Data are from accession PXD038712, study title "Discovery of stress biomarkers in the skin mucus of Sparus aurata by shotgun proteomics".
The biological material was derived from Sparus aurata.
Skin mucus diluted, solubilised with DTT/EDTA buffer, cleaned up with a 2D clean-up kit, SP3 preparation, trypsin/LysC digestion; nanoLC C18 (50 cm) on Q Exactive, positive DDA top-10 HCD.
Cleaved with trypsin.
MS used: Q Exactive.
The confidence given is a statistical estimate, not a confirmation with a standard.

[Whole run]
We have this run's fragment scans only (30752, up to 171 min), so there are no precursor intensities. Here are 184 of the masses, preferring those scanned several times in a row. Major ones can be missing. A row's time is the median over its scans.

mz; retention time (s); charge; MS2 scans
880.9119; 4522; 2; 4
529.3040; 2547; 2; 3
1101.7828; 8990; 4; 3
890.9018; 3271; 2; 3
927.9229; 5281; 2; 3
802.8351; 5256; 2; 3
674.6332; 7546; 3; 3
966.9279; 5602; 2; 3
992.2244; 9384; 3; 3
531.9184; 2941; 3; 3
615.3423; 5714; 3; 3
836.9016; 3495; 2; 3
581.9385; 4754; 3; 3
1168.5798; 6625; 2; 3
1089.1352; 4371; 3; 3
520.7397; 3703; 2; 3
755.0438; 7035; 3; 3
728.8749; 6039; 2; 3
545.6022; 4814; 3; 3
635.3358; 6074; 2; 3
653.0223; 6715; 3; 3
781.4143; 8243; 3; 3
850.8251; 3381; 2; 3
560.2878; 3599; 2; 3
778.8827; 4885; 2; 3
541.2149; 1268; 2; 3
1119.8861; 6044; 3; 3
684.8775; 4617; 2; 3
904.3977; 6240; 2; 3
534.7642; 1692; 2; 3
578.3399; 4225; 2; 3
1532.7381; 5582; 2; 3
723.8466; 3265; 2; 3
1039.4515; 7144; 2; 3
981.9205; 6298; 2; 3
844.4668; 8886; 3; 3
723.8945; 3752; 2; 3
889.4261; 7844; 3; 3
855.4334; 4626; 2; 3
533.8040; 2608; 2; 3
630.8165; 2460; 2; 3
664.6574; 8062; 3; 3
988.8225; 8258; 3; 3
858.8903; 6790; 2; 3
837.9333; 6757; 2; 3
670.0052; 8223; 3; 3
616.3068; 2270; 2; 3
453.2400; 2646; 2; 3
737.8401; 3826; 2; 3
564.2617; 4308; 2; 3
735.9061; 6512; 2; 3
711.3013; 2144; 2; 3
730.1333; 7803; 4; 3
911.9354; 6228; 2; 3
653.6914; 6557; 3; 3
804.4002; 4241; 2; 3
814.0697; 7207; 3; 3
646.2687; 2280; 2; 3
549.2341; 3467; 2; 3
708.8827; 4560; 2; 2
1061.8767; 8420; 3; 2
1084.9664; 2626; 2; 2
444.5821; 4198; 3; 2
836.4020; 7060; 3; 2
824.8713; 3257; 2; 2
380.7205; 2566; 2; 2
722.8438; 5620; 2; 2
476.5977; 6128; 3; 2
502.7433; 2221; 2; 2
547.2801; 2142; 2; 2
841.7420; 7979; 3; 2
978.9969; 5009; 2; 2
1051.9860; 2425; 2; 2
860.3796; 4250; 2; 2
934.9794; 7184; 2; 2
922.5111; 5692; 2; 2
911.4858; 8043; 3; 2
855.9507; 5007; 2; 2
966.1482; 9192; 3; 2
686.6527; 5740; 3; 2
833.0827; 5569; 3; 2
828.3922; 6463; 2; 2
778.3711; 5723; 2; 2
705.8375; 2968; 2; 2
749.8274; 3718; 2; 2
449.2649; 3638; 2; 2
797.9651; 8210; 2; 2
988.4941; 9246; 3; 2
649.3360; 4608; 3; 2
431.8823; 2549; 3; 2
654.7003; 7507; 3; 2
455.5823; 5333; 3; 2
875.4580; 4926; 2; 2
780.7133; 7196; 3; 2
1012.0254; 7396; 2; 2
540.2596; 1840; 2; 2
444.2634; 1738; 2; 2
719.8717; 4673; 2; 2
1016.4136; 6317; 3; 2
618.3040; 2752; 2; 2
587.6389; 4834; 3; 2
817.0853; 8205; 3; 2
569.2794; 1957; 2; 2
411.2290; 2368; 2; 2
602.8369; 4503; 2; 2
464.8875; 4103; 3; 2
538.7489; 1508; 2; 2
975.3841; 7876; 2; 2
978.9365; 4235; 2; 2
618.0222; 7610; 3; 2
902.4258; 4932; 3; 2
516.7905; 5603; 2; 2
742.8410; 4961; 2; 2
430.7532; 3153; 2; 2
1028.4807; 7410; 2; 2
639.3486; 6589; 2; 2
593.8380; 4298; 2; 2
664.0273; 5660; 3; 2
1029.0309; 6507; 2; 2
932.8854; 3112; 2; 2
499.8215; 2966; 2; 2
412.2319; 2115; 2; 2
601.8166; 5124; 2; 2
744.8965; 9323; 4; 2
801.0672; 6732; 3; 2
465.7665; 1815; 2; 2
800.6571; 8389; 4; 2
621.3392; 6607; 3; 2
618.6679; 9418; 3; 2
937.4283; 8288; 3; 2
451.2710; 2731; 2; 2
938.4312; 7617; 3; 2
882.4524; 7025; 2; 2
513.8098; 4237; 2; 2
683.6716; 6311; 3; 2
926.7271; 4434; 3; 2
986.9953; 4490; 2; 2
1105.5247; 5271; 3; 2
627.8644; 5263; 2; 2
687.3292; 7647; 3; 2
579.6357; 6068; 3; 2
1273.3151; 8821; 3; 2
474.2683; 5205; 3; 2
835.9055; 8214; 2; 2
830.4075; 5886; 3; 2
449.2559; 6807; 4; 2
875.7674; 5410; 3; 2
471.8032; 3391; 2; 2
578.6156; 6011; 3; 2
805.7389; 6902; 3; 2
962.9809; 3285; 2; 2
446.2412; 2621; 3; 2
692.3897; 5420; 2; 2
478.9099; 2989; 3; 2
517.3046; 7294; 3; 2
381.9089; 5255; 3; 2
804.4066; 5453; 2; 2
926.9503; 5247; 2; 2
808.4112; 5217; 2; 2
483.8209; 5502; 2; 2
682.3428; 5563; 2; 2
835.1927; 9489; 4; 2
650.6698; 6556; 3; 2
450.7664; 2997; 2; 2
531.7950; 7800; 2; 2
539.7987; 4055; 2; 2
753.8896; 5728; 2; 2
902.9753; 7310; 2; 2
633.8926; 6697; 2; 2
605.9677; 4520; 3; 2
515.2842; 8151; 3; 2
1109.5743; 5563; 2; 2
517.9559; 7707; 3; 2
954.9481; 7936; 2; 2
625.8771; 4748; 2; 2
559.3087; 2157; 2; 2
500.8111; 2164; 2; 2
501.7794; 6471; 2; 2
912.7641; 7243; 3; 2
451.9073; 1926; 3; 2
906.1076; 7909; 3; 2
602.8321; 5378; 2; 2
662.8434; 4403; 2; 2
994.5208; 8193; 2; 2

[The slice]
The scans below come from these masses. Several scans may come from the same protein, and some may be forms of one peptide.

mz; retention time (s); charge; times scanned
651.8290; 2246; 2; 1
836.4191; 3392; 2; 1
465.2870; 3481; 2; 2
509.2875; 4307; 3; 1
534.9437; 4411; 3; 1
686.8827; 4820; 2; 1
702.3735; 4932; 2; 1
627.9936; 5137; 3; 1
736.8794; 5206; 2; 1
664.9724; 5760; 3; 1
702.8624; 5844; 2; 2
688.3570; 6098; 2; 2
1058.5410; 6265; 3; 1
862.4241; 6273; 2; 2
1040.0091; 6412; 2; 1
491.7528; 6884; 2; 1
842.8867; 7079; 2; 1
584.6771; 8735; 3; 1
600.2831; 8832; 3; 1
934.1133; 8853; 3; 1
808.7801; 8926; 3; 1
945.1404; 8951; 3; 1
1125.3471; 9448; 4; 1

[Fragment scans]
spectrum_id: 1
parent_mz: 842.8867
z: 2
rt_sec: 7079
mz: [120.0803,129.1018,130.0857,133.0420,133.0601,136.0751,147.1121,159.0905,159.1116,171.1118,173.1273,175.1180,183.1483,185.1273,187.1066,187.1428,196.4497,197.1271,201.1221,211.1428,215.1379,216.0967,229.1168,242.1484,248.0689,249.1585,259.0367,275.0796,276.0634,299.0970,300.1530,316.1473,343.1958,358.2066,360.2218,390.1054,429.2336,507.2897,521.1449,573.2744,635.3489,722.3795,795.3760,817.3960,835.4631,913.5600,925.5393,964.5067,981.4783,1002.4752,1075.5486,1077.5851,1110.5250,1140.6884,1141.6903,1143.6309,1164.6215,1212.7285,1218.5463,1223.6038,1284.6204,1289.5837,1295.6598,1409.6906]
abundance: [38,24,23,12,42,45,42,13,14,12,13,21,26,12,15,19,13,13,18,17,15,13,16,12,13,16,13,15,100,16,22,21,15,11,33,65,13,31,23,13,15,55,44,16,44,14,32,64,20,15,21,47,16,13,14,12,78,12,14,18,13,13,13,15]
Peptide candidates: {"DC(+57.02)NMSLELSQFNVK": "99%"}
From: Translocase of outer mitochondrial membrane 34 (tomm34, A0A671URR4)
Annotation:
276.0634,b2
1164.6215,y10
390.1054,b3
964.5067,y8
722.3795,y6
1077.5851,y9
835.4631,y7
147.1121,y1
120.0803,imm F
360.2218,y3
507.2897,y4
129.1018,y1-H2O
521.1449,b4
130.0857,y1-NH3
201.1221,internal SL
275.0796,internal C(+57.02)N
635.3489,y5
343.1958,y3-NH3
1409.6906,y12
248.0689,a2
216.0967,internal SQ
173.1273,internal SL-CO
1295.6598,y11
133.0420,imm C(cam)

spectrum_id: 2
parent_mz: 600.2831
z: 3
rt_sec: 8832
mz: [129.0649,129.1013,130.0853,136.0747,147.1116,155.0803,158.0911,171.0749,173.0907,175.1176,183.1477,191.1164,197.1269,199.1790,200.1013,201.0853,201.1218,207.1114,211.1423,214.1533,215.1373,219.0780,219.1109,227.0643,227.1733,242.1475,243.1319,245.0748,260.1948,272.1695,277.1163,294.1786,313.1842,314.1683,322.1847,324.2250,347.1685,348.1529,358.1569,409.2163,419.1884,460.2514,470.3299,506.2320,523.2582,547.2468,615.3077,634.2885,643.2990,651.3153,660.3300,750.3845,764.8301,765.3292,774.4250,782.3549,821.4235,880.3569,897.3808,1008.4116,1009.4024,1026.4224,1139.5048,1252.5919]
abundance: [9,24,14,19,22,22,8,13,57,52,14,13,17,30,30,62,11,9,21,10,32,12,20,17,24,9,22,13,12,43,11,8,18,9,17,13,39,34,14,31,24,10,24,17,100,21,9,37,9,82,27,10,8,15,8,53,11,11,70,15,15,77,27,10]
Peptide candidates: {"AEFAQLLEDMQNSFR": "99%"}
From: H(+)-transporting two-sector ATPase (ATP6V1A, A0A671TRX5)
Annotation:
523.2582,y4
651.3153,y5
1026.4224,y8
897.3808,y7
201.0853,b2
173.0907,a2
782.3549,y6
175.1176,y1
347.1685,internal FAQ
634.2885,y5-NH3
348.1529,b3
215.1373,internal LE-CO
409.2163,y3
200.1013,internal AQ
199.1790,internal LL-CO
660.3300,b6
1139.5048,y9
227.1733,internal LL
419.1884,b4
243.1319,internal LE
547.2468,b5
219.1109,internal FA
313.1842,internal AQL
322.1847,y2
506.2320,y4-NH3
227.0643,internal ED-H2O
765.3292,y6-NH3
1008.4116,y8-H2O
1009.4024,y8-NH3
358.1569,internal LED
245.0748,internal ED
191.1164,internal FA-CO
880.3569,y7-NH3
277.1163,internal EF
1252.5919,y10
214.1533,internal QL-CO
460.2514,internal FAQL
643.2990,b6-NH3
242.1475,internal QL
158.0911,y1-NH3

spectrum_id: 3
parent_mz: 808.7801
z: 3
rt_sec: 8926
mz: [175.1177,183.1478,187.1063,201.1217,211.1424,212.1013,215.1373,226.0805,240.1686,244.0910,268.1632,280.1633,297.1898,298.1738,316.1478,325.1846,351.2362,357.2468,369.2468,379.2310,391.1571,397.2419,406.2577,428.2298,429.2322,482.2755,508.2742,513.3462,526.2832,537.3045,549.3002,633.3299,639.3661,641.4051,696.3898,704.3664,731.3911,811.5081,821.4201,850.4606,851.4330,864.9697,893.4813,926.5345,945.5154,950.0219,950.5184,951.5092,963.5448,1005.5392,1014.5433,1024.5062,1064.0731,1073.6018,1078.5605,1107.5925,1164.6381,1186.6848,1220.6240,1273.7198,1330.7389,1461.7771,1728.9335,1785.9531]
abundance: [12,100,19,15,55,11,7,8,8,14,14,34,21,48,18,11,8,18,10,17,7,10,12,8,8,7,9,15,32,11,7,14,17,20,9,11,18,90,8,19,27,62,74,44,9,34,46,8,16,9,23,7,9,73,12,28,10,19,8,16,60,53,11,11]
Peptide candidates: {"PLSVELGPGIMGSIFDGIQRPLK": "99%"}
From: H(+)-transporting two-sector ATPase (ATP6V1A, A0A671TRX5)
Annotation:
183.1478,a2
811.5081,y7
893.4813,y17^2
1073.6018,y9
864.9697,y16^2
1330.7389,y12
211.1424,b2
1461.7771,y13
298.1738,b3
950.5184,y18^2 iso1
926.5345,y8
280.1633,b3-H2O
950.0219,y18^2
526.2832,b5
1107.5925,y21^2
1014.5433,y19^2
641.4051,y5
850.4606,b9
1186.6848,y10
187.1063,internal SV
357.2468,y3
316.1478,internal SVE
731.3911,y13^2
639.3661,b6
379.2310,b4-H2O
1273.7198,y11
963.5448,b10
201.1217,internal LS
513.3462,y4
268.1632,internal LGP
406.2577,y7^2
537.3045,y9^2
212.1013,internal GPG
1728.9335,y16
1785.9531,y17
325.1846,internal LGPG
397.2419,b4
369.2468,a4
696.3898,b7
1005.5392,y19-H2O^2
508.2742,b5-H2O
1064.0731,y20^2
1220.6240,b13-H2O
429.2322,internal LSVE

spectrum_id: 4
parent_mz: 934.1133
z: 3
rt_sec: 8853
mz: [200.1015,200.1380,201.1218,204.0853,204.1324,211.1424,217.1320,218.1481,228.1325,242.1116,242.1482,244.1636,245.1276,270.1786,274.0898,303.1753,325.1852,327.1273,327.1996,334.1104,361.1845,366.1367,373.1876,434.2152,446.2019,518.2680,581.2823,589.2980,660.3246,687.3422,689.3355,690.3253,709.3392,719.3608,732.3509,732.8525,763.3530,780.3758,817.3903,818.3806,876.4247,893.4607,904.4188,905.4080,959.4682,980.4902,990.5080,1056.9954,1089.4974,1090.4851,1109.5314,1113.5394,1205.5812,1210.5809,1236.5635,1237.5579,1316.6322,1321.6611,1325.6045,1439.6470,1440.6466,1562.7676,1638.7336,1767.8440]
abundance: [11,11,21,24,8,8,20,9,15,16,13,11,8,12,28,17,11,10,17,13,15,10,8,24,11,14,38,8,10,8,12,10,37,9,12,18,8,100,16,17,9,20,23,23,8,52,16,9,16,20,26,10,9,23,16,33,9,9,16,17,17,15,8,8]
Peptide candidates: {"GVLSTMMGSLGQAQNDTESIAQFMQR": "90%"}
From: BCL2-associated athanogene 6 (BAG6, A0A671W2E7)
Annotation:
780.3758,y6
980.4902,y8
581.2823,y4
709.3392,y5
1109.5314,y9
434.2152,y3
1210.5809,y10
893.4607,y7
1440.6466,y12 iso1
303.1753,y2
1439.6470,y12
1325.6045,y11
270.1786,b3
876.4247,y7-NH3
959.4682,b10-H2O
589.2980,b6
763.3530,y6-NH3
1638.7336,y14

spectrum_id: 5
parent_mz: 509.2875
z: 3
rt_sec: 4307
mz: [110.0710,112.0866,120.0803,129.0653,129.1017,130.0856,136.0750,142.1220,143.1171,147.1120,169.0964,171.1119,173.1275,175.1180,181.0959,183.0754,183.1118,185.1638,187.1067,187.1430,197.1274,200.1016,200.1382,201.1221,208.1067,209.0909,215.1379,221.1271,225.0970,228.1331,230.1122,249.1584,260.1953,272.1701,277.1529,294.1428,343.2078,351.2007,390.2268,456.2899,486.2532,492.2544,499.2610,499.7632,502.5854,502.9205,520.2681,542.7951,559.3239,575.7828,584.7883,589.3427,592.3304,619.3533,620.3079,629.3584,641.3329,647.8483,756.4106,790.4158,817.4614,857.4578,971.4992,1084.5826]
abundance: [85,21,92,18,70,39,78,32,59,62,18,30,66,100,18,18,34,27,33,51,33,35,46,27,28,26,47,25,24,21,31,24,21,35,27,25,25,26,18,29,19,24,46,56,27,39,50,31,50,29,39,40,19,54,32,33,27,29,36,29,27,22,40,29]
Peptide candidates: {"LTQVLNTHYLAPR": "99%"}
From: SWI/SNF related BAF chromatin remodeling complex subunit ATPase 4a (SMARCA4, A0A671YKX8)
Annotation:
175.1180,y1
110.0710,imm H
136.0750,imm Y
619.3533,y5
187.1430,a2
215.1379,b2
971.4992,y8
756.4106,y6
272.1701,y2
197.1274,b2-H2O
542.7951,y9^2
647.8483,y11-NH3^2
456.2899,y4
1084.5826,y9
343.2078,y3
857.4578,y7
112.0866,imm R-NH3
486.2532,y8^2

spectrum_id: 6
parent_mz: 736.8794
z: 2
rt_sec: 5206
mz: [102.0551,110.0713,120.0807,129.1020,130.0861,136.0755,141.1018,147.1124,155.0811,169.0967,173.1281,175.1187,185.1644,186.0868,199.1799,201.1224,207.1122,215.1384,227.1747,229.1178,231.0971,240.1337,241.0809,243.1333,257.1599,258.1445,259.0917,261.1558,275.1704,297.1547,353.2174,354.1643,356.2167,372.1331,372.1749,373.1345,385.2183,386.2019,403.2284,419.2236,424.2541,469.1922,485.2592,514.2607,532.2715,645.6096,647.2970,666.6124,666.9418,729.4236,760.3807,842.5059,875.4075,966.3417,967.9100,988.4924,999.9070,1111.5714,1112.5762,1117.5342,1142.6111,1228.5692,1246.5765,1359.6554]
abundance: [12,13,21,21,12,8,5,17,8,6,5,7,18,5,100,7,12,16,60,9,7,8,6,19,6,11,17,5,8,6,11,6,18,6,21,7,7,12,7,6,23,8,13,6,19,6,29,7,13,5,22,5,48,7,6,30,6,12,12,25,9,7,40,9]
Peptide candidates: {"ILEELDLDEQQK": "99%"}
From: a variant or close relative of Dual specificity mitogen-activated protein kinase kinase 2 (MAP2K2, A0A671WQD6)
Annotation:
199.1799,a2
227.1747,b2
875.4075,y7
1246.5765,y10
988.4924,y8
647.2970,y5
1117.5342,y9
760.3807,y6
372.1749,internal LEE
129.1020,y1-H2O
243.1333,internal LE
532.2715,y4
356.2167,b3
147.1124,y1
259.0917,internal EE
215.1384,internal LE-CO
485.2592,b4
102.0551,imm E
130.0861,y1-NH3
386.2019,y3-NH3
258.1445,y2-NH3
1359.6554,y11
229.1178,internal LD
275.1704,y2
385.2183,y3-H2O
1228.5692,y10-H2O
231.0971,internal EE-CO
403.2284,y3
201.1224,internal LD-CO
373.1345,internal DEQ
514.2607,y4-H2O
257.1599,y2-H2O
241.0809,internal EE-H2O
354.1643,internal LEE-H2O

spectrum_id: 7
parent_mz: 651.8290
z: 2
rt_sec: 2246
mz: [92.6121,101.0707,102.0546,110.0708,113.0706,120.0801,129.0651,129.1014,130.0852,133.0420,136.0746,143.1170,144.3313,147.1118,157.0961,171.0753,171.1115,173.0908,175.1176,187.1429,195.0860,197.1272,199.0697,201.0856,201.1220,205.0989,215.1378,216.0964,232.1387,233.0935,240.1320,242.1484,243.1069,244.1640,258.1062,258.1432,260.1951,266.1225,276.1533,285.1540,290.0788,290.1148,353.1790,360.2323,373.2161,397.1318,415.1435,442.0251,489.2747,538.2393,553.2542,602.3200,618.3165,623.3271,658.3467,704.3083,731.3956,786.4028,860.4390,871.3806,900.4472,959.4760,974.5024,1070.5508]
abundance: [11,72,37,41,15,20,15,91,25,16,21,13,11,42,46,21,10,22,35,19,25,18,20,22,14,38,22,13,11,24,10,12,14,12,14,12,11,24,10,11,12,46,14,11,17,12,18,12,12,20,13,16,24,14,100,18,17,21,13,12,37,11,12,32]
Peptide candidates: {"TMGLNQPSTPTR": "99%"}
From: Dual specificity mitogen-activated protein kinase kinase 2 (MAP2K2, A0A671WQD6)
Annotation:
658.3467,y6
101.0707,imm Q
290.1148,b3
205.0989,a2
900.4472,y8
175.1176,y1
1070.5508,y10
233.0935,b2
786.4028,y7
373.2161,y3
285.1540,internal GLN

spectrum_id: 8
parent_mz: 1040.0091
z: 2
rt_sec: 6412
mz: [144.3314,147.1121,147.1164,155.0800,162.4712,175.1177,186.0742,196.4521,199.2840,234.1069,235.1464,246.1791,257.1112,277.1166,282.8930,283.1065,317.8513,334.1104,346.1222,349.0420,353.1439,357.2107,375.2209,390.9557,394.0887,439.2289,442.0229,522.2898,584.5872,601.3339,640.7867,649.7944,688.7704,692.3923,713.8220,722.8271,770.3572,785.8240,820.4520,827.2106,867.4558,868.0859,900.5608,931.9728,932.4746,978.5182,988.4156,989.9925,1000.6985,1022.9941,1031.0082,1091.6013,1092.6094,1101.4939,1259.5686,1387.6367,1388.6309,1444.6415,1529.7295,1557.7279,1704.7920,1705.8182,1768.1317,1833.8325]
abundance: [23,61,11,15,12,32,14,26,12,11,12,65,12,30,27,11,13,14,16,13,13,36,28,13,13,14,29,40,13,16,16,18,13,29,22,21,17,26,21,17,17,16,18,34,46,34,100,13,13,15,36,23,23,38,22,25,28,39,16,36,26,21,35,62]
Peptide candidates: {"TDELREEDIGTGAGLFEVK": "90%"}
From: T-complex protein 1 subunit gamma (CCT3, A0A671URF2)
Annotation:
988.4156,b8
246.1791,y2
1833.8325,b17
147.1121,y1
932.4746,y17^2 iso1
522.2898,y4
1444.6415,b14
1101.4939,b9
1557.7279,b15
357.2107,y3-H2O
1031.0082,p-H2O^2
931.9728,y17^2
978.5182,y10
277.1166,internal FE
692.3923,y6
1388.6309,b13 iso1
375.2209,y3
1704.7920,b16
1387.6367,b13
1092.6094,y11 iso1
1091.6013,y11
713.8220,b14-H2O^2
1259.5686,b11
820.4520,y8
722.8271,b14^2
649.7944,b12-H2O^2
770.3572,b15-H2O^2
867.4558,y16^2
346.1222,b3
1529.7295,a15

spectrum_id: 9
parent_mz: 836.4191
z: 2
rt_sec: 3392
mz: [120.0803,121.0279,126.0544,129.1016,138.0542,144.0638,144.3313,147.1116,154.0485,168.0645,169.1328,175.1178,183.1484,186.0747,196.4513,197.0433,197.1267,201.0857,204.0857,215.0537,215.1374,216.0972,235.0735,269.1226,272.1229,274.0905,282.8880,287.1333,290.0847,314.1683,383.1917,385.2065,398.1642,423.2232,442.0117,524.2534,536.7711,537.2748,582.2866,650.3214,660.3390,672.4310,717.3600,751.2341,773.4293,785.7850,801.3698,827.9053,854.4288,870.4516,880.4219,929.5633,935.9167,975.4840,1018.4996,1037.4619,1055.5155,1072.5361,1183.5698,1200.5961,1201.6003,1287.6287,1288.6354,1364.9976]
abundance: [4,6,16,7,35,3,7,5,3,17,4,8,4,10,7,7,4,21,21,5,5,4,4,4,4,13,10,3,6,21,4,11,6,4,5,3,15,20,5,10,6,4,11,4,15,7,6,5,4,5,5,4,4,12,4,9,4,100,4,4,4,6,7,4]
Peptide candidates: {"AEIASQPPVEGSYAPR": "99%"}
From: Staphylococcal nuclease domain-containing protein (SND1, A0A671Z3A8)
Annotation:
1072.5361,y10
201.0857,b2
314.1683,b3
536.7711,y10^2
975.4840,y9
385.2065,b4
650.3214,y6
175.1178,y1
1288.6354,y12 iso1
1287.6287,y12
582.2866,b6-H2O
827.9053,p-NH3^2
1183.5698,y11-NH3
1201.6003,y11 iso1
269.1226,internal ASQ-H2O
1055.5155,y10-NH3
1200.5961,y11
423.2232,internal PPVE
383.1917,internal PVEG
287.1333,internal ASQ

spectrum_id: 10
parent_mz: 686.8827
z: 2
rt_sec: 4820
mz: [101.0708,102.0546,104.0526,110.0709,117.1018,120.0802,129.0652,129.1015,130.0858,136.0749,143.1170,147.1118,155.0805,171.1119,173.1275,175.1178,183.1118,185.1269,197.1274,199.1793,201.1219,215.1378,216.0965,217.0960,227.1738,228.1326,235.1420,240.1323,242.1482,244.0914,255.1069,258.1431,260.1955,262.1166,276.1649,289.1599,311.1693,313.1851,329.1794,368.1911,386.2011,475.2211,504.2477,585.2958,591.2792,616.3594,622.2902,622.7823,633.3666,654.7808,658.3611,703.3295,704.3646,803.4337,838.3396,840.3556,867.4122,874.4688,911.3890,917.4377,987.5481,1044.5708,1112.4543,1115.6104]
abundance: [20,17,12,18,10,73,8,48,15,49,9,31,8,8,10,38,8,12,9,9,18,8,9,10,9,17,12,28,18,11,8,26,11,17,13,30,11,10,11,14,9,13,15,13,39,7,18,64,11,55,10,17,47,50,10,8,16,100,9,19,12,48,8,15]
Peptide candidates: {"GSIAGIAVLSSNQR": "99%"}
From: Epiplakin 1 (EPPK1, A0A671YTV0)
Annotation:
874.4688,y8
803.4337,y7
1044.5708,y10
704.3646,y6
591.2792,y5
175.1178,y1
240.1323,b3-H2O
258.1431,b3
101.0708,imm Q
242.1482,internal IAG
1115.6104,y11
504.2477,y4
368.1911,b5-H2O
987.5481,y9
329.1794,b4
311.1693,b4-H2O
658.3611,y13^2
313.1851,internal AGIA
386.2011,b5

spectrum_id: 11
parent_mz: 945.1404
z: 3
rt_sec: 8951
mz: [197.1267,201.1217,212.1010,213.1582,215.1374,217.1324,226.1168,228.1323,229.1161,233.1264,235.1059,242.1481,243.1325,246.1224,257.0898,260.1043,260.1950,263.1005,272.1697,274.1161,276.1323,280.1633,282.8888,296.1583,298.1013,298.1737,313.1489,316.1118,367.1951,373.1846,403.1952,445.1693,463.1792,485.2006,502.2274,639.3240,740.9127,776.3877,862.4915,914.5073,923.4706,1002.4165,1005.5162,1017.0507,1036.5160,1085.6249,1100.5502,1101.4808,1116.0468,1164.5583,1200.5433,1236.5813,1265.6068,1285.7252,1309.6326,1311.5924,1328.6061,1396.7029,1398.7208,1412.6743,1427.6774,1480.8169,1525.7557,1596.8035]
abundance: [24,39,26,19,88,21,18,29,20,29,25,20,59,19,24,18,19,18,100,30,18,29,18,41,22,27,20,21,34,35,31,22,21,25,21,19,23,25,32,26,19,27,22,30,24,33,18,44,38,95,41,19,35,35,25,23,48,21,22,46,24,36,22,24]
Peptide candidates: {"WSLDPYSLGAFALFTPYQHLEYSK": "90%"}
From: Amine oxidase (LOC115589981, A0A671U7Z9)
Annotation:
1164.5583,y9
1412.6743,y11
1265.6068,y10
274.1161,b2
776.3877,y6
1036.5160,y18^2
1596.8035,y13
1525.7557,y12
502.2274,b4
639.3240,y5
246.1224,a2

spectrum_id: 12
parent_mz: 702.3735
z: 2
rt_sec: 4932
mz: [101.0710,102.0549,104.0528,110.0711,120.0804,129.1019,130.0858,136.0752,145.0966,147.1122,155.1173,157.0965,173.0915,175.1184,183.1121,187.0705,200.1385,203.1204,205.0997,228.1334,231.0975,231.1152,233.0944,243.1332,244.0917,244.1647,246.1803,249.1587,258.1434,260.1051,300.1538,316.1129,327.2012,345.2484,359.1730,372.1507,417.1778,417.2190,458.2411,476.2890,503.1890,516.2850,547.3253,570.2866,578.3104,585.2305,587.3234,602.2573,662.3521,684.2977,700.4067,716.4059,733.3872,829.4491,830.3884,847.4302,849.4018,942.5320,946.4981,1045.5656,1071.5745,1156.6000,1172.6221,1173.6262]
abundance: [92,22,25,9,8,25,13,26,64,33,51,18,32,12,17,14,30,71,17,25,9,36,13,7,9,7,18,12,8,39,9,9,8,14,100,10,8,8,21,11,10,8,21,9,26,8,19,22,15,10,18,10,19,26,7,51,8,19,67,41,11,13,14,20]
Peptide candidates: {"VMQVVNADAMVVK": "99%"}
From: Staphylococcal nuclease domain-containing protein (SND1, A0A671Z3A8)
Annotation:
359.1730,b3
101.0710,imm Q
203.1204,a2
946.4981,y9
847.4302,y8
1045.5656,y10
260.1051,internal MQ
231.1152,b2
147.1122,y1
200.1385,internal QV-CO
578.3104,y11-H2O^2
129.1019,y1-H2O
104.0528,imm M
228.1334,internal QV
547.3253,y5
458.2411,b4
1173.6262,y11
733.3872,y7
246.1803,y2
662.3521,y6
187.0705,internal AD
345.2484,y3
1156.6000,y11-NH3
130.0858,y1-NH3
476.2890,y4
372.1507,internal NADA
327.2012,internal QVV
417.1778,internal DAMV

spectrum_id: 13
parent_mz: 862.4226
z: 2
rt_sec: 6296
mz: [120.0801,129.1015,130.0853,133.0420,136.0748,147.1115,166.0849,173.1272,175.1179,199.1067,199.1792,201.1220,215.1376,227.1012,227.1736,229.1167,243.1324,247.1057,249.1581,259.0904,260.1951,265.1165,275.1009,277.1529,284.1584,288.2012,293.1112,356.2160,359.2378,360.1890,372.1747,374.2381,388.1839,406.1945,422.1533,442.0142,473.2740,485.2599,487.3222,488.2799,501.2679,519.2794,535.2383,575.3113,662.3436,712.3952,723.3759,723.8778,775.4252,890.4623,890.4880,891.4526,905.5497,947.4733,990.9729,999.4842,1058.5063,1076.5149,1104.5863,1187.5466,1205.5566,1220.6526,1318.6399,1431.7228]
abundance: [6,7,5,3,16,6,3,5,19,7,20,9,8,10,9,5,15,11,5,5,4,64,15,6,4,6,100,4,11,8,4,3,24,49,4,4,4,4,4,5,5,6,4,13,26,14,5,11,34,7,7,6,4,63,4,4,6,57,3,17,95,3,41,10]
Peptide candidates: {"EYLIEEGDLSSEAIR": "99%"}
From: Amine oxidase (LOC115589981, A0A671U7Z9)
Annotation:
293.1112,b2
1205.5566,y11
265.1165,a2
947.4733,y9
1076.5149,y10
406.1945,b3
1318.6399,y12
775.4252,y7
662.3436,y6
388.1839,b3-H2O
199.1792,internal LI-CO
175.1179,y1
1187.5466,y11-H2O
136.0748,imm Y
275.1009,b2-H2O
243.1324,internal IE
575.3113,y5
359.2378,y3
1431.7228,y13
201.1220,internal LS
227.1736,internal LI
215.1376,internal IE-CO
1058.5063,y10-H2O
277.1529,internal YL
288.2012,y2
519.2794,b4
249.1581,internal YL-CO
488.2799,y4
501.2679,b4-H2O
259.0904,internal EE
173.1272,internal LS-CO
229.1167,internal DL
356.2160,internal LIE
372.1747,internal IEE
485.2599,internal LIEE

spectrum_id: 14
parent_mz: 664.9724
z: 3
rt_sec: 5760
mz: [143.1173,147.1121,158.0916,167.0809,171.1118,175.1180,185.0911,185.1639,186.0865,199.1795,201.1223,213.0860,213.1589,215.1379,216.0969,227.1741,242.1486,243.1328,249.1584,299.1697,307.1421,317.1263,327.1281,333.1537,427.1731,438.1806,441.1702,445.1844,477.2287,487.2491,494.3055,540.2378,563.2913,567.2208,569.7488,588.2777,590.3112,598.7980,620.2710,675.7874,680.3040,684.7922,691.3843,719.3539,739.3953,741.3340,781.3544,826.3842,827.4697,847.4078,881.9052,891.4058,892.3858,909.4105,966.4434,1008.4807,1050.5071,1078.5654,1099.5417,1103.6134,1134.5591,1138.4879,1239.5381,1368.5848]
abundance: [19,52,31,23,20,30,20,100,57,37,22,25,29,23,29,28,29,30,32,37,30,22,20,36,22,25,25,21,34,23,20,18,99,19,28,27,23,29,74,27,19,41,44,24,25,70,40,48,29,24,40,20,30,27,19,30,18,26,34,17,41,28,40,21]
Peptide candidates: unassigned

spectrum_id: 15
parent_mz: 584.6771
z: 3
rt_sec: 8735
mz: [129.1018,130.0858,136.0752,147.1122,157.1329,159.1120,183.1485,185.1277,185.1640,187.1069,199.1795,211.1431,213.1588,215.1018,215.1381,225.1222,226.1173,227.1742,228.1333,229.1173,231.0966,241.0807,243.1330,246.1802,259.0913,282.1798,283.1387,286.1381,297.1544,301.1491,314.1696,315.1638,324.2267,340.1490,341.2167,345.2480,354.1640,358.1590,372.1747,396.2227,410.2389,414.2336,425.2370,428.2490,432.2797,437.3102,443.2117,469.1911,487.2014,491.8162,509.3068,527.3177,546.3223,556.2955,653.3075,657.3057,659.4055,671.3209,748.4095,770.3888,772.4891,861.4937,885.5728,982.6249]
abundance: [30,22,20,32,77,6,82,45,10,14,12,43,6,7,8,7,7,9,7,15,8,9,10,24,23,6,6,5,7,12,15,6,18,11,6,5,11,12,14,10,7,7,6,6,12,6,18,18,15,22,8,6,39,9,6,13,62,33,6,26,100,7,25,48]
Peptide candidates: {"ALEELDVPILLNSVVK": "99%"}
From: Amine oxidase (LOC115589981, A0A671U7Z9)
Annotation:
772.4891,y7
183.1485,internal PI-CO
157.1329,a2
659.4055,y6
982.6249,y9
185.1277,b2
211.1431,internal PI
546.3223,y5
671.3209,b6
147.1122,y1
129.1018,y1-H2O
770.3888,b7
885.5728,y8
246.1802,y2
259.0913,internal EE
130.0858,y1-NH3
491.8162,y9^2
443.2117,b4
324.2267,internal PIL
314.1696,b3
229.1173,internal LD
487.2014,internal EELD
372.1747,internal LEE
187.1069,internal SV
432.2797,y4
199.1795,internal IL-CO
301.1491,internal NSV
358.1590,internal ELD
340.1490,internal ELD-H2O
354.1640,internal LEE-H2O
243.1330,internal LE
241.0807,internal EE-H2O
556.2955,b5
227.1742,internal IL
215.1381,internal LE-CO
231.0966,internal EE-CO
297.1544,internal LNS-H2O
225.1222,internal LE-H2O
228.1333,internal LN
215.1018,internal DV
414.2336,internal LNSV
425.2370,internal LDVP
283.1387,internal NSV-H2O
315.1638,internal LNS
341.2167,internal LLN
653.3075,b6-H2O
159.1120,internal SV-CO
437.3102,internal PILL
428.2490,internal LLNS
345.2480,y3

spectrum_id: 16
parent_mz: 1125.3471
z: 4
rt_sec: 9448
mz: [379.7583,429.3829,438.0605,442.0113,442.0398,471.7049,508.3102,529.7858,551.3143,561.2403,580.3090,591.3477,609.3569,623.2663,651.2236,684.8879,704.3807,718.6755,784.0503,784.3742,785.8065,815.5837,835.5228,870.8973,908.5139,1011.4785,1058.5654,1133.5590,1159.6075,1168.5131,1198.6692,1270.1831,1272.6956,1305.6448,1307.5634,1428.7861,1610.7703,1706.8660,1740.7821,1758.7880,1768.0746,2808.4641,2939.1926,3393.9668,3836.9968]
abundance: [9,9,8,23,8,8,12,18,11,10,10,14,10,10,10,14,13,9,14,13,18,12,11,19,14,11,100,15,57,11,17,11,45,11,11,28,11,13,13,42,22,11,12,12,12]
Peptide candidates: none found

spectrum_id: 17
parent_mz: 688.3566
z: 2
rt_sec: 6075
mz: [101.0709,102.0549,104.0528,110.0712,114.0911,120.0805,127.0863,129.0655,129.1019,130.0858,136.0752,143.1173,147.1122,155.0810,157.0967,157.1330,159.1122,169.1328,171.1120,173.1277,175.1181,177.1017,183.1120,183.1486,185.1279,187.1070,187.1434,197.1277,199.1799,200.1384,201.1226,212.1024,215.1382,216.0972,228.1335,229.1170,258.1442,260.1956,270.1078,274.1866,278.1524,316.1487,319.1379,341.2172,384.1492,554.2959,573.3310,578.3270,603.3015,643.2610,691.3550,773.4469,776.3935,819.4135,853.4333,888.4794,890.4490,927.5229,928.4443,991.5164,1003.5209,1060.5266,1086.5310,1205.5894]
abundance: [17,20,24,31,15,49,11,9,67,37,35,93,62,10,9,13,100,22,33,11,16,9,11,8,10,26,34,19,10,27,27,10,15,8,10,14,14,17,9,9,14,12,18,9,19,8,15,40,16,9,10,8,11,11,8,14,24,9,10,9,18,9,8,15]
Peptide candidates: {"GISDLAQHYLMK": "99%"}
From: T-complex protein 1 subunit gamma (CCT3, A0A671URF2)
Annotation:
143.1173,a2
129.1019,y1-H2O
147.1122,y1
130.0858,y1-NH3
136.0752,imm Y
171.1120,b2
110.0712,imm H
890.4490,y7
104.0528,imm M
101.0709,imm Q
603.3015,y10^2
1205.5894,y10
278.1524,y2
258.1442,b3
316.1487,internal ISD
819.4135,y6
691.3550,y5
554.2959,y4

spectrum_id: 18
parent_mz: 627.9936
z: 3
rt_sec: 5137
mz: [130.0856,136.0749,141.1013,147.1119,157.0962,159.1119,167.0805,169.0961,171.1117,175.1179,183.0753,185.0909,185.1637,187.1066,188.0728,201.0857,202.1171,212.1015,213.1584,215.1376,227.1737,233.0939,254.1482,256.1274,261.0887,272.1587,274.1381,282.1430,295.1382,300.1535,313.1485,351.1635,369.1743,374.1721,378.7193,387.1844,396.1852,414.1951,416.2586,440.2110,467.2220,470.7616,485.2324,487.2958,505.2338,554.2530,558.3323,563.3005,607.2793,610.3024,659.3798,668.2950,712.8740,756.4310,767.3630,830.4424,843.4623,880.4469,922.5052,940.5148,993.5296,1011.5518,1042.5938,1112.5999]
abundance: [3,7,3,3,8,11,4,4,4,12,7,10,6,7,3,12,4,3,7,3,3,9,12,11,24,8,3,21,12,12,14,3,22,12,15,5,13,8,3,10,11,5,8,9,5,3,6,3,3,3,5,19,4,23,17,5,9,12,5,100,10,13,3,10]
Peptide candidates: {"(+42.01)-ASVSAPSQTAPSPTAALQR": "99%"}
From: Staphylococcal nuclease domain-containing protein (SND1, A0A671Z3A8)
Annotation:
940.5148,y9
756.4310,y7
369.1743,b4-H2O
282.1430,b3-H2O
378.7193,y7^2
313.1485,internal PSQ
1011.5518,y10
300.1535,b3
201.0857,b2
175.1179,y1
295.1382,internal PSQ-H2O
159.1119,internal SV-CO
256.1274,internal SAP
1112.5999,y11
185.0909,internal PS
440.2110,b5-H2O
487.2958,y4
843.4623,y8
414.1951,internal PSQT
485.2324,internal PSQTA
272.1587,a3
157.0962,internal PS-CO
183.0753,b2-H2O
187.1066,internal SV
558.3323,y5
659.3798,y6
470.7616,y9^2
922.5052,y9-H2O
387.1844,b4
169.0961,internal AP
712.8740,y14^2
167.0805,internal PS-H2O
416.2586,y3
141.1013,internal AP-CO
274.1381,internal SVS

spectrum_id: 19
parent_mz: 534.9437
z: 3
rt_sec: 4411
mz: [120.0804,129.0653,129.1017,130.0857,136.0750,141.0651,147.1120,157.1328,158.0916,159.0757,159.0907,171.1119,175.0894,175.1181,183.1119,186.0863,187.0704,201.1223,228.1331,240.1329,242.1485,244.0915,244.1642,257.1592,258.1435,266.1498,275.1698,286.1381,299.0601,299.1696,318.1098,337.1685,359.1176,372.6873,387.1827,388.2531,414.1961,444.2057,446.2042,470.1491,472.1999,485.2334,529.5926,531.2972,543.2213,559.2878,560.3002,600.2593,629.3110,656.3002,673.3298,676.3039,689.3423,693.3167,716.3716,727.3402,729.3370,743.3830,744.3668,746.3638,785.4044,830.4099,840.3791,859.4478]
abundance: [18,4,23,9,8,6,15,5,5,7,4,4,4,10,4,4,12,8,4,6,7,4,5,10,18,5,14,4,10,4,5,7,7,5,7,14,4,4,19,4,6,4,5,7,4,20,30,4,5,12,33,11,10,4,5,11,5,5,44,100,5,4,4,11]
Peptide candidates: {"KMDAINALGEGDLQK": "99%"}
From: ST13 Hsp70 interacting protein (st13, A0A671VZB6)
Annotation:
746.3638,y7
744.3668,b7
673.3298,b6
560.3002,y5
129.1017,y1-H2O
559.2878,b5
446.2042,b4
258.1435,y2-NH3
147.1120,y1
275.1698,y2
388.2531,y3
656.3002,b6-NH3
187.0704,internal DA
859.4478,y8
727.3402,b7-NH3
689.3423,y6
257.1592,y2-H2O
130.0857,y1-NH3
242.1485,internal LQ
359.1176,internal GEGD
159.0757,internal DA-CO
337.1685,b6^2
372.6873,b7^2
158.0916,internal NA-CO
716.3716,a7
729.3370,y7-NH3
318.1098,internal MDA
299.1696,internal AIN
244.0915,internal GEG
228.1331,internal IN
286.1381,internal GDL
186.0863,internal NA
414.1961,internal DAIN
171.1119,internal LG

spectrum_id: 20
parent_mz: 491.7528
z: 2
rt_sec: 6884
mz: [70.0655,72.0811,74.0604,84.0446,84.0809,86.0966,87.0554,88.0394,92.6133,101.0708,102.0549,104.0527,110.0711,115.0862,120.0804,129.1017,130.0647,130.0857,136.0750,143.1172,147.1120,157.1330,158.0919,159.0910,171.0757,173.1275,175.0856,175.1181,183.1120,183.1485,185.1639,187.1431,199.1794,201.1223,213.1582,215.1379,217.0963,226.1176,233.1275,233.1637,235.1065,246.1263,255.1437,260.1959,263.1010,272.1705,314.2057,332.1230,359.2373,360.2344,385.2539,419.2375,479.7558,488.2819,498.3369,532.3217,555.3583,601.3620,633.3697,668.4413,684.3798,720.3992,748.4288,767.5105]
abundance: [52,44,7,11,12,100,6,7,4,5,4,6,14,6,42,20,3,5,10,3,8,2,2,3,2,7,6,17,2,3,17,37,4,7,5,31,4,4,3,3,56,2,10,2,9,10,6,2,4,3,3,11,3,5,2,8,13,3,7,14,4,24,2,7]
Peptide candidates: {"DFSTLFPR": "99%"}
From: mitogen-activated protein kinase (mapk13, A0A671W2E9)
Annotation:
86.0966,imm L/I
235.1065,a2
70.0655,imm P
120.0804,imm F
187.1431,internal TL-CO
215.1379,internal TL
720.3992,y6
175.1181,y1
419.2375,y3
272.1705,y2
255.1437,y2-NH3
263.1010,b2
532.3217,y4
633.3697,y5
74.0604,imm T
88.0394,a1
158.0919,y1-NH3
332.1230,b3-H2O

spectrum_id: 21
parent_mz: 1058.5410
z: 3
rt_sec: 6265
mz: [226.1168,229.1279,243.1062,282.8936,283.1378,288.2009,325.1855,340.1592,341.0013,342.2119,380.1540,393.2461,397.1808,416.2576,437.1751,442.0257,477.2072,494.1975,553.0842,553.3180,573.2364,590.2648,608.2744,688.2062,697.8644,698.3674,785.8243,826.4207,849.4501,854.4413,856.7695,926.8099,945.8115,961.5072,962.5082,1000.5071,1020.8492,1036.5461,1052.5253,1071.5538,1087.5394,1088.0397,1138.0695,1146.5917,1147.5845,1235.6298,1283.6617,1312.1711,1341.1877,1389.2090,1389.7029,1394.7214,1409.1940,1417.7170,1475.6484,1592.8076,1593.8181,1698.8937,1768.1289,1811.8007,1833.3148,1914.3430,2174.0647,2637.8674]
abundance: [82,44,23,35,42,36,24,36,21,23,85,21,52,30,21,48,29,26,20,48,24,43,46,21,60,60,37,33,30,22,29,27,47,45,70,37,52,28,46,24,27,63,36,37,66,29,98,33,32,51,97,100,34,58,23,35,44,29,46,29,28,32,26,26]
Peptide candidates: {"GGPQGPGGPPVVAGGPGGAGGPTPFNQNQLHQLR": "90%"}
From: SWI/SNF related BAF chromatin remodeling complex subunit ATPase 4a (SMARCA4, A0A671YKX8)
Annotation:
1394.7214,y11
1283.6617,y26^2
1389.7029,y29^2 iso1
380.1540,b5-NH3
226.1168,internal PQ
1088.0397,y22^2 iso1
698.3674,y11^2 iso1
697.8644,y11^2
1417.7170,y30^2
397.1808,b5
1389.2090,y29^2
553.3180,y4
608.2744,b8
1052.5253,p-H2O^3
1593.8181,y13 iso1
590.2648,b8-H2O
283.1378,internal GPQ
1000.5071,b12
340.1592,b4
288.2009,y2
1592.8076,y13
1409.1940,y30-NH3^2
1312.1711,y27^2
416.2576,y3
477.2072,b6-NH3
1087.5394,y22^2
2174.0647,y22
1071.5538,b13
243.1062,internal NQ
393.2461,internal PPVV

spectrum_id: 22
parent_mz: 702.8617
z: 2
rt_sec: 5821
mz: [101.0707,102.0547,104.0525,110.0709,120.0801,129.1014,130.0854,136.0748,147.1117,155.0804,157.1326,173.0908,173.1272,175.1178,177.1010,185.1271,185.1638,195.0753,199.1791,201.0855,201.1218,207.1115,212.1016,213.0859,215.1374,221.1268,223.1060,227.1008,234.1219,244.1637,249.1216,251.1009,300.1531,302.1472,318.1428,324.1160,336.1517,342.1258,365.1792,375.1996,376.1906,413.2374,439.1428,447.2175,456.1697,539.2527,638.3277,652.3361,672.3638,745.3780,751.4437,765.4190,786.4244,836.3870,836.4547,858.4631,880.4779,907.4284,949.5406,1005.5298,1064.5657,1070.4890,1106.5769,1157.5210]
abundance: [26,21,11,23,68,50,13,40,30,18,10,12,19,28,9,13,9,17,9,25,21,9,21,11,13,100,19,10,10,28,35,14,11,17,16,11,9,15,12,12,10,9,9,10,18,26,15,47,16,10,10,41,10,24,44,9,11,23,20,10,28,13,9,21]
Peptide candidates: {"NPEDLAILYSNR": "99%"}
From: Translocase of outer mitochondrial membrane 34 (tomm34, A0A671URR4)
Annotation:
652.3361,y5
836.4547,y7
765.4190,y6
136.0748,imm Y
1064.5657,y9
175.1178,y1
539.2527,y4
102.0547,imm E
212.1016,b2
949.5406,y8
456.1697,b4
195.0753,b2-NH3
342.1258,internal PED
324.1160,b3-NH3
300.1531,internal DLA
376.1906,y3
413.2374,internal DLAI
439.1428,b4-NH3
Another precursor seems to contribute: TFSYAGFEMQPK (2+, m/z 703.33): y1 147.1117, y2 244.1637, b2 249.1216, b3 336.1517, y7 836.3870, y8 907.4284, y9 1070.4890, y10 1157.5210

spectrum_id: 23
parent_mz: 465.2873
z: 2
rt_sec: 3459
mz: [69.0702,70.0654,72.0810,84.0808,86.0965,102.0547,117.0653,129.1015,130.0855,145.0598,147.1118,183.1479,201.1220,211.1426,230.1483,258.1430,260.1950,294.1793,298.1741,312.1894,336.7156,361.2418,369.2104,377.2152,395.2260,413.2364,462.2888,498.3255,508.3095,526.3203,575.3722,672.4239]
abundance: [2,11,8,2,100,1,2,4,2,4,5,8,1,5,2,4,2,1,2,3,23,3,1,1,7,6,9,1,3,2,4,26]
Peptide candidates: {"SGIPITTIK": "90%"}
From: Scinderin like a (scinla, A0A671V0U3)
Annotation:
86.0965,imm L/I
672.4239,y6
336.7156,y6^2
70.0654,imm P
462.2888,y4
183.1479,internal IP-CO
413.2364,internal PITT
147.1118,y1
211.1426,internal IP
129.1015,y1-H2O
145.0598,b2
575.3722,y5
258.1430,b3
312.1894,internal PIT
361.2418,y3
130.0855,y1-NH3
260.1950,y2
230.1483,a3
84.0808,imm K-NH3
117.0653,a2
526.3203,internal PITTI
294.1793,internal PIT-H2O

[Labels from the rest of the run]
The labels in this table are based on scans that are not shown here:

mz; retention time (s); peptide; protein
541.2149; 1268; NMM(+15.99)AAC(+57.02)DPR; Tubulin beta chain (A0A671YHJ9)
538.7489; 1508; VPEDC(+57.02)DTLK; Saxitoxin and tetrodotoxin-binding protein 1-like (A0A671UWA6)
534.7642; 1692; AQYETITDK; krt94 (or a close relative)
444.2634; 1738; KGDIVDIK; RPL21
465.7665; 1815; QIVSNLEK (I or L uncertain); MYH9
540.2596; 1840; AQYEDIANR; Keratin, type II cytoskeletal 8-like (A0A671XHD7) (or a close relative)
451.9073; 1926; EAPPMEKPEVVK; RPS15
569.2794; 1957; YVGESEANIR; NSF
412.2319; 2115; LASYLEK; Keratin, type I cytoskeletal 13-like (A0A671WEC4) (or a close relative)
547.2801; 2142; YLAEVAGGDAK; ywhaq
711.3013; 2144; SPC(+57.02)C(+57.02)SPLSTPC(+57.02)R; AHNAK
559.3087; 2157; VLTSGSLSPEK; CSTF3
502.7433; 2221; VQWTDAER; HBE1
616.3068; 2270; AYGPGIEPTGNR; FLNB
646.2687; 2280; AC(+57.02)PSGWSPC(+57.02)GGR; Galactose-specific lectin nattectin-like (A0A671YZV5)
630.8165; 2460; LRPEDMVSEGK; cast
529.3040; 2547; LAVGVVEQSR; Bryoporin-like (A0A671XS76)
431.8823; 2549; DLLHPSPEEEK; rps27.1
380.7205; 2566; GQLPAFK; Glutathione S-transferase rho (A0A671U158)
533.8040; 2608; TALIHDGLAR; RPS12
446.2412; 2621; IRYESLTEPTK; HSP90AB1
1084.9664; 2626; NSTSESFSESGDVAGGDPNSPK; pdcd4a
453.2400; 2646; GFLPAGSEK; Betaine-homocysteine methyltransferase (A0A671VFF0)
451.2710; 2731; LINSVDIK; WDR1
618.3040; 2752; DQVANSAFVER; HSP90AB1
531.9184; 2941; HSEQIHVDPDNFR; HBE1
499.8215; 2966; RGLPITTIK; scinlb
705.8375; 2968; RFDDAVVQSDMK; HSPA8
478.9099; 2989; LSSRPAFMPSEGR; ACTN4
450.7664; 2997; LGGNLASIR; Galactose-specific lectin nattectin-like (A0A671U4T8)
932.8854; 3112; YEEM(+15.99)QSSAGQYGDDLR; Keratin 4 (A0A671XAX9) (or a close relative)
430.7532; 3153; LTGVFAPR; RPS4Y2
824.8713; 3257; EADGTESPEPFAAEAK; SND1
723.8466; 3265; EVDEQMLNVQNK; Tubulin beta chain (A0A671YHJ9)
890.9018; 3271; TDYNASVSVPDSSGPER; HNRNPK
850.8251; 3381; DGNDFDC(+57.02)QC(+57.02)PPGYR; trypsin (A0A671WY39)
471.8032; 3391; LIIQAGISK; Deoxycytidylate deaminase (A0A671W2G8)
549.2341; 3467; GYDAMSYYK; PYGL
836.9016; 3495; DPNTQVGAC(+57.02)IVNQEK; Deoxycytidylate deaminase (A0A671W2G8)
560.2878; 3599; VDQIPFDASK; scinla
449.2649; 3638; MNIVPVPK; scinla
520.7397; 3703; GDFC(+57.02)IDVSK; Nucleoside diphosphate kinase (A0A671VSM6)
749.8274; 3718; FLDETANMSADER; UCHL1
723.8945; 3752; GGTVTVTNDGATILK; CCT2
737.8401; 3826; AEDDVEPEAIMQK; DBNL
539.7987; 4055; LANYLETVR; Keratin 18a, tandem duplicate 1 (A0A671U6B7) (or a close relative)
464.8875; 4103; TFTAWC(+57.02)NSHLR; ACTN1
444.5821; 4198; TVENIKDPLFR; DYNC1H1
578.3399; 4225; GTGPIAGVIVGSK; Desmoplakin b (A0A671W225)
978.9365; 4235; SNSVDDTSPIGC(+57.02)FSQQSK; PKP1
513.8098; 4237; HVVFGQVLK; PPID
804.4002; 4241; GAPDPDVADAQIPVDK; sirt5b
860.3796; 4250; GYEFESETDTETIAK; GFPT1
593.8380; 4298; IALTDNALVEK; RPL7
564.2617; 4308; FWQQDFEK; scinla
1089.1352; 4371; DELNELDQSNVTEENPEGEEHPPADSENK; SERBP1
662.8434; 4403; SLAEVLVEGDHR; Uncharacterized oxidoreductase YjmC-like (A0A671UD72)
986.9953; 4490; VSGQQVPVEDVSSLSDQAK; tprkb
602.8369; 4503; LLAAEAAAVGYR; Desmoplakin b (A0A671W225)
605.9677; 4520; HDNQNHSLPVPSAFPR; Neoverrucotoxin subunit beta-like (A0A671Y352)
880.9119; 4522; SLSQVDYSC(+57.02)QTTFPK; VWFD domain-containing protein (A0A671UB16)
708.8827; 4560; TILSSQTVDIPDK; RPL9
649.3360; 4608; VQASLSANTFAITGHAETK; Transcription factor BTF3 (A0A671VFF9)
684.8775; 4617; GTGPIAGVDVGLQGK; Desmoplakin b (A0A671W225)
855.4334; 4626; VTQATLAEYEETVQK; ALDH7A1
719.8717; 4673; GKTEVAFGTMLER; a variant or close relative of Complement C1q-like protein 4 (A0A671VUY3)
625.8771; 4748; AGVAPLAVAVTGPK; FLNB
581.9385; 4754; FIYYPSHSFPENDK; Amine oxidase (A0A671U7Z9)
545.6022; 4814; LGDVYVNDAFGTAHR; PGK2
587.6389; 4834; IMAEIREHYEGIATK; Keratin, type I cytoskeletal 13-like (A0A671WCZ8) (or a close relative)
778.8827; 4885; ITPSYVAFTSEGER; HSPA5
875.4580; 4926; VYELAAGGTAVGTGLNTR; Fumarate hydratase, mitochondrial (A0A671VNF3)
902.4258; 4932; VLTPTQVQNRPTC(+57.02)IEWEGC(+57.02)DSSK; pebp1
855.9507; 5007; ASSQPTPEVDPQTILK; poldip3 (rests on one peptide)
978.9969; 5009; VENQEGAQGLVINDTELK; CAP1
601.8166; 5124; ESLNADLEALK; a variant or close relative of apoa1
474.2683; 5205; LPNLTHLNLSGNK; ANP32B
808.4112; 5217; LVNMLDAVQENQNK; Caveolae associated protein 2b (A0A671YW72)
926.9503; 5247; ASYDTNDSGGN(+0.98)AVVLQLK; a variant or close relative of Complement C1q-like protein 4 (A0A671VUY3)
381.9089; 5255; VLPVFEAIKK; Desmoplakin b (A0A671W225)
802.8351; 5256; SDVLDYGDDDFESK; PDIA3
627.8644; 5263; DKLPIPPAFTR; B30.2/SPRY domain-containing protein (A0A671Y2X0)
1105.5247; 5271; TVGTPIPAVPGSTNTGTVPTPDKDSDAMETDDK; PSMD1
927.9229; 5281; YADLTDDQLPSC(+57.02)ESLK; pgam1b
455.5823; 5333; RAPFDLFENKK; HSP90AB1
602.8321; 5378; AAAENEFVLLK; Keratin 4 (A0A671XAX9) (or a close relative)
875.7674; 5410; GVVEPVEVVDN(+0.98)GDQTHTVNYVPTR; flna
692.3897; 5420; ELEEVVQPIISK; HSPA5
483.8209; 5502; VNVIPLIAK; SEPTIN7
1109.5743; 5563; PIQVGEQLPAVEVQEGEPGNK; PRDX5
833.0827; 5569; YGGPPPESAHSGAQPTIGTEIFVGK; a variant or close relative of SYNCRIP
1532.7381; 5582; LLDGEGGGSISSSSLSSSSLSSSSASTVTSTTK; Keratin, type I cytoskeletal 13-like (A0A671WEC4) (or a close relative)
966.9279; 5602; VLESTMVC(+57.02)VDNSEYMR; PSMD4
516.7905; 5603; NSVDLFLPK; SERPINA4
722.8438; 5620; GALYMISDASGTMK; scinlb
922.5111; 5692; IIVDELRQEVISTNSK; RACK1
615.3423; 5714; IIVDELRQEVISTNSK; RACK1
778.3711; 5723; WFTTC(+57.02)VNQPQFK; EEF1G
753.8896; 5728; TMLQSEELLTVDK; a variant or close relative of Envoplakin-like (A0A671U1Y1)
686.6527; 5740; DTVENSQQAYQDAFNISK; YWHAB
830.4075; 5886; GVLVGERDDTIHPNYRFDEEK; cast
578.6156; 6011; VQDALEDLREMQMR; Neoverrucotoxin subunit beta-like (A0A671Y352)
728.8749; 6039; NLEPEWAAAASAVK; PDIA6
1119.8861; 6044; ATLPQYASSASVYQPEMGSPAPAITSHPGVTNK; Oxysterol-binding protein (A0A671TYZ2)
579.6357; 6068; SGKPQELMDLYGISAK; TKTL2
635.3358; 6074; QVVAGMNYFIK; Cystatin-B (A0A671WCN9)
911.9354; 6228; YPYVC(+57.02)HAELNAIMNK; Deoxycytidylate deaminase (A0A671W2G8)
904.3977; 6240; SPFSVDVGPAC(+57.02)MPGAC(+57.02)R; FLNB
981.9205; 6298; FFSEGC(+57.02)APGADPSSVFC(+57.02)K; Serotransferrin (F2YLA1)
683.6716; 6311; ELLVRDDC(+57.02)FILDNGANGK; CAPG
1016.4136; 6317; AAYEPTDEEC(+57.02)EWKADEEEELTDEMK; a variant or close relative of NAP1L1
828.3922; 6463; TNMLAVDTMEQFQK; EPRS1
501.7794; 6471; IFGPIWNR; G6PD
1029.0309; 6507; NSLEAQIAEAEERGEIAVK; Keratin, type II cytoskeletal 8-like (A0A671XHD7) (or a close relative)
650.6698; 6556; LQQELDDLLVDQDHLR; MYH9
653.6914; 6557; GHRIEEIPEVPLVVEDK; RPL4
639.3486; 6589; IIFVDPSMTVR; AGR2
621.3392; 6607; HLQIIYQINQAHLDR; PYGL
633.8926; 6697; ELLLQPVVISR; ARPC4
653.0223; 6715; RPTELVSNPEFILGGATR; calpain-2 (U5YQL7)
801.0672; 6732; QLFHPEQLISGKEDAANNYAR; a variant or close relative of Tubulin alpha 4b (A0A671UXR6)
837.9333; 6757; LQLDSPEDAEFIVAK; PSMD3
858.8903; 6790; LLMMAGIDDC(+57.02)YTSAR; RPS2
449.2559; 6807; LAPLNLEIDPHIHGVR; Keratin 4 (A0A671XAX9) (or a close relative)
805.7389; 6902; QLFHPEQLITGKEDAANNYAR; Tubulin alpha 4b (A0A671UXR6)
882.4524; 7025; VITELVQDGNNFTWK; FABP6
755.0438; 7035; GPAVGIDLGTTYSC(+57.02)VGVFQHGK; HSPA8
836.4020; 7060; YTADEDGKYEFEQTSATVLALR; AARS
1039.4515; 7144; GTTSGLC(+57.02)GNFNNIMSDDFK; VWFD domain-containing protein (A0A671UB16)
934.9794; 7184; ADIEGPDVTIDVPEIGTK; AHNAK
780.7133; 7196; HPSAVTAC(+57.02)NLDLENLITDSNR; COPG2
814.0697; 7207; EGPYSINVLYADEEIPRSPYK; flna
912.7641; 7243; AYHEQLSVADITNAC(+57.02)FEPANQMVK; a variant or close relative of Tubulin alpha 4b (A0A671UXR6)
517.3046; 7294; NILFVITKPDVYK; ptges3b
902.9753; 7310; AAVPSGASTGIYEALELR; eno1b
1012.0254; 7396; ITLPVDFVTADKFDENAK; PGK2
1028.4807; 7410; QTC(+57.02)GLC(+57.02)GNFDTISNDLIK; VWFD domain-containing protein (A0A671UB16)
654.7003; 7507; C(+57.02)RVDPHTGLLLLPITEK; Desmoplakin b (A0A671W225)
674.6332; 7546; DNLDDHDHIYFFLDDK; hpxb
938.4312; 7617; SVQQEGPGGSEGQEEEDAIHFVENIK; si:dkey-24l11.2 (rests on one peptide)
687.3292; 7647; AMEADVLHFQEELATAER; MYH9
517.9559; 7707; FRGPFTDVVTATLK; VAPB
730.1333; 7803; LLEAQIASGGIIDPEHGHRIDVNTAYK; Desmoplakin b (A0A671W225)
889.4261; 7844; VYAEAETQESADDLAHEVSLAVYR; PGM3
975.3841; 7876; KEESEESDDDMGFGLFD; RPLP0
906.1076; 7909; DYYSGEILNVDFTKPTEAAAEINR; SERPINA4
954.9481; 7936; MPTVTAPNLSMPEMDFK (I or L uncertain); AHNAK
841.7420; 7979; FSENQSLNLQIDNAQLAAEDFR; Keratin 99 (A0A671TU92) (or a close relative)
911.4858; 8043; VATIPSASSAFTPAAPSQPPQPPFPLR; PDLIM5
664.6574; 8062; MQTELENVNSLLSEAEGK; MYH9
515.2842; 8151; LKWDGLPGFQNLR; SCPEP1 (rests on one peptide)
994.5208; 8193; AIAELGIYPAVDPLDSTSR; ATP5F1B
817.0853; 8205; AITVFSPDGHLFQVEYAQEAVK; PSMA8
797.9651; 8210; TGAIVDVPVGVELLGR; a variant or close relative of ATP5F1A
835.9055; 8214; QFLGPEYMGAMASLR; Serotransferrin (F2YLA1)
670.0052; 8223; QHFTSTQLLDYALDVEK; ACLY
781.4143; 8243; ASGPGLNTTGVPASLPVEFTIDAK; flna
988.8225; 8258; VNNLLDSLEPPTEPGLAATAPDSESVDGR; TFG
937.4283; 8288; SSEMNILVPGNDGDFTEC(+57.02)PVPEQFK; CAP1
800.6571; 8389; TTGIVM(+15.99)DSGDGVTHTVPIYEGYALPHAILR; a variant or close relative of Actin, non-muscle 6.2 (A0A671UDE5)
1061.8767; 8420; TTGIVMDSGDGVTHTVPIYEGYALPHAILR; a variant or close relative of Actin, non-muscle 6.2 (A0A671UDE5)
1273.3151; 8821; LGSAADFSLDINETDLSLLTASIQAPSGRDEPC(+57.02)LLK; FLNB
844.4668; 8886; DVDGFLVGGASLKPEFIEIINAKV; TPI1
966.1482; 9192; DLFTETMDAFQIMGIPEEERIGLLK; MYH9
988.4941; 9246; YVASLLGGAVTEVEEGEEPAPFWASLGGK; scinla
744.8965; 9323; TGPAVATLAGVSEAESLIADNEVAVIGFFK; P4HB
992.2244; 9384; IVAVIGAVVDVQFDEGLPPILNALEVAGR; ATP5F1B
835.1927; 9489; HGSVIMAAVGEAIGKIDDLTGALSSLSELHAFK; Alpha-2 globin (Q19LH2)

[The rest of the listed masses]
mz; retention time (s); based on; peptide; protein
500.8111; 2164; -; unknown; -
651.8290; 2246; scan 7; TMGLNQPSTPTR; MAP2K2
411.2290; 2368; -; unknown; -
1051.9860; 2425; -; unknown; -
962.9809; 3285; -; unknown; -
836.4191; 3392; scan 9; AEIASQPPVEGSYAPR; SND1
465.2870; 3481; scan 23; SGIPITTIK; scinla
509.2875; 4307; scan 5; LTQVLNTHYLAPR; SMARCA4
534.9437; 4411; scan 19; KMDAINALGEGDLQK; st13
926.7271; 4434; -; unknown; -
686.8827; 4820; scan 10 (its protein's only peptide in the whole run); GSIAGIAVLSSNQR; EPPK1 (rests on one peptide)
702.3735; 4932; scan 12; VMQVVNADAMVVK; SND1
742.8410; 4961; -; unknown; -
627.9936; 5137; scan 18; (+42.01)-ASVSAPSQTAPSPTAALQR; SND1
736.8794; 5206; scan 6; ILEELDLDEQQK; a variant or close relative of MAP2K2
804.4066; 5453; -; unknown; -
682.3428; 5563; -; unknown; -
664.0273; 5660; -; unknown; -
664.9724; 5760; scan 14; unknown; -
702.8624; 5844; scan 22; NPEDLAILYSNR; tomm34
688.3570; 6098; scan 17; GISDLAQHYLMK; CCT3
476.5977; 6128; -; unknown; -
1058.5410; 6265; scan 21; GGPQGPGGPPVVAGGPGGAGGPTPFNQNQLHQLR; SMARCA4
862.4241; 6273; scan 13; EYLIEEGDLSSEAIR; Amine oxidase (A0A671U7Z9)
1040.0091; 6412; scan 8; TDELREEDIGTGAGLFEVK; CCT3
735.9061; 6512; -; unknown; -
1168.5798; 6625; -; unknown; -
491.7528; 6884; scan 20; DFSTLFPR; mapk13
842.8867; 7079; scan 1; DC(+57.02)NMSLELSQFNVK; tomm34
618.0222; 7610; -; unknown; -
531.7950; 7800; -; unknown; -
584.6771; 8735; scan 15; ALEELDVPILLNSVVK; Amine oxidase (A0A671U7Z9)
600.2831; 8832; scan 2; AEFAQLLEDMQNSFR; ATP6V1A
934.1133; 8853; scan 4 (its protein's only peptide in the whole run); GVLSTMMGSLGQAQNDTESIAQFMQR; BAG6 (rests on one peptide)
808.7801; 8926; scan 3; PLSVELGPGIMGSIFDGIQRPLK; ATP6V1A
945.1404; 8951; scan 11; WSLDPYSLGAFALFTPYQHLEYSK; Amine oxidase (A0A671U7Z9)
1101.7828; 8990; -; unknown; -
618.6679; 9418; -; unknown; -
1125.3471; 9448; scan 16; unknown; -

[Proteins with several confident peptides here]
- Scans 1 and 22: 2 peptides of Translocase of outer mitochondrial membrane 34 (tomm34, A0A671URR4). These scans cover residues 53-64 and 80-93 of its 316 residues.
- Scans 2 and 3: 2 peptides of H(+)-transporting two-sector ATPase (ATP6V1A, A0A671TRX5). These scans cover residues 85-107 and 601-615 of its 619 residues.
- Scans 5 and 21: 2 peptides of SWI/SNF related BAF chromatin remodeling complex subunit ATPase 4a (SMARCA4, A0A671YKX8). These scans cover residues 173-206 and 907-919 of its 1643 residues.
- Scans 6 and 7: 2 peptides of Dual specificity mitogen-activated protein kinase kinase 2 (MAP2K2, A0A671WQD6) or of its close relatives.
- Scans 8 and 17: 2 peptides of T-complex protein 1 subunit gamma (CCT3, A0A671URF2). These scans cover residues 294-305 and 334-352 of its 540 residues.
- Scans 9, 12 and 18: 3 peptides of Staphylococcal nuclease domain-containing protein (SND1, A0A671Z3A8). These scans cover residues 2-20, 347-359 and 717-732 of its 911 residues.
- Scans 11, 13 and 15: 3 peptides of Amine oxidase (LOC115589981, A0A671U7Z9). These scans cover residues 228-242, 291-306 and 463-486 of its 542 residues.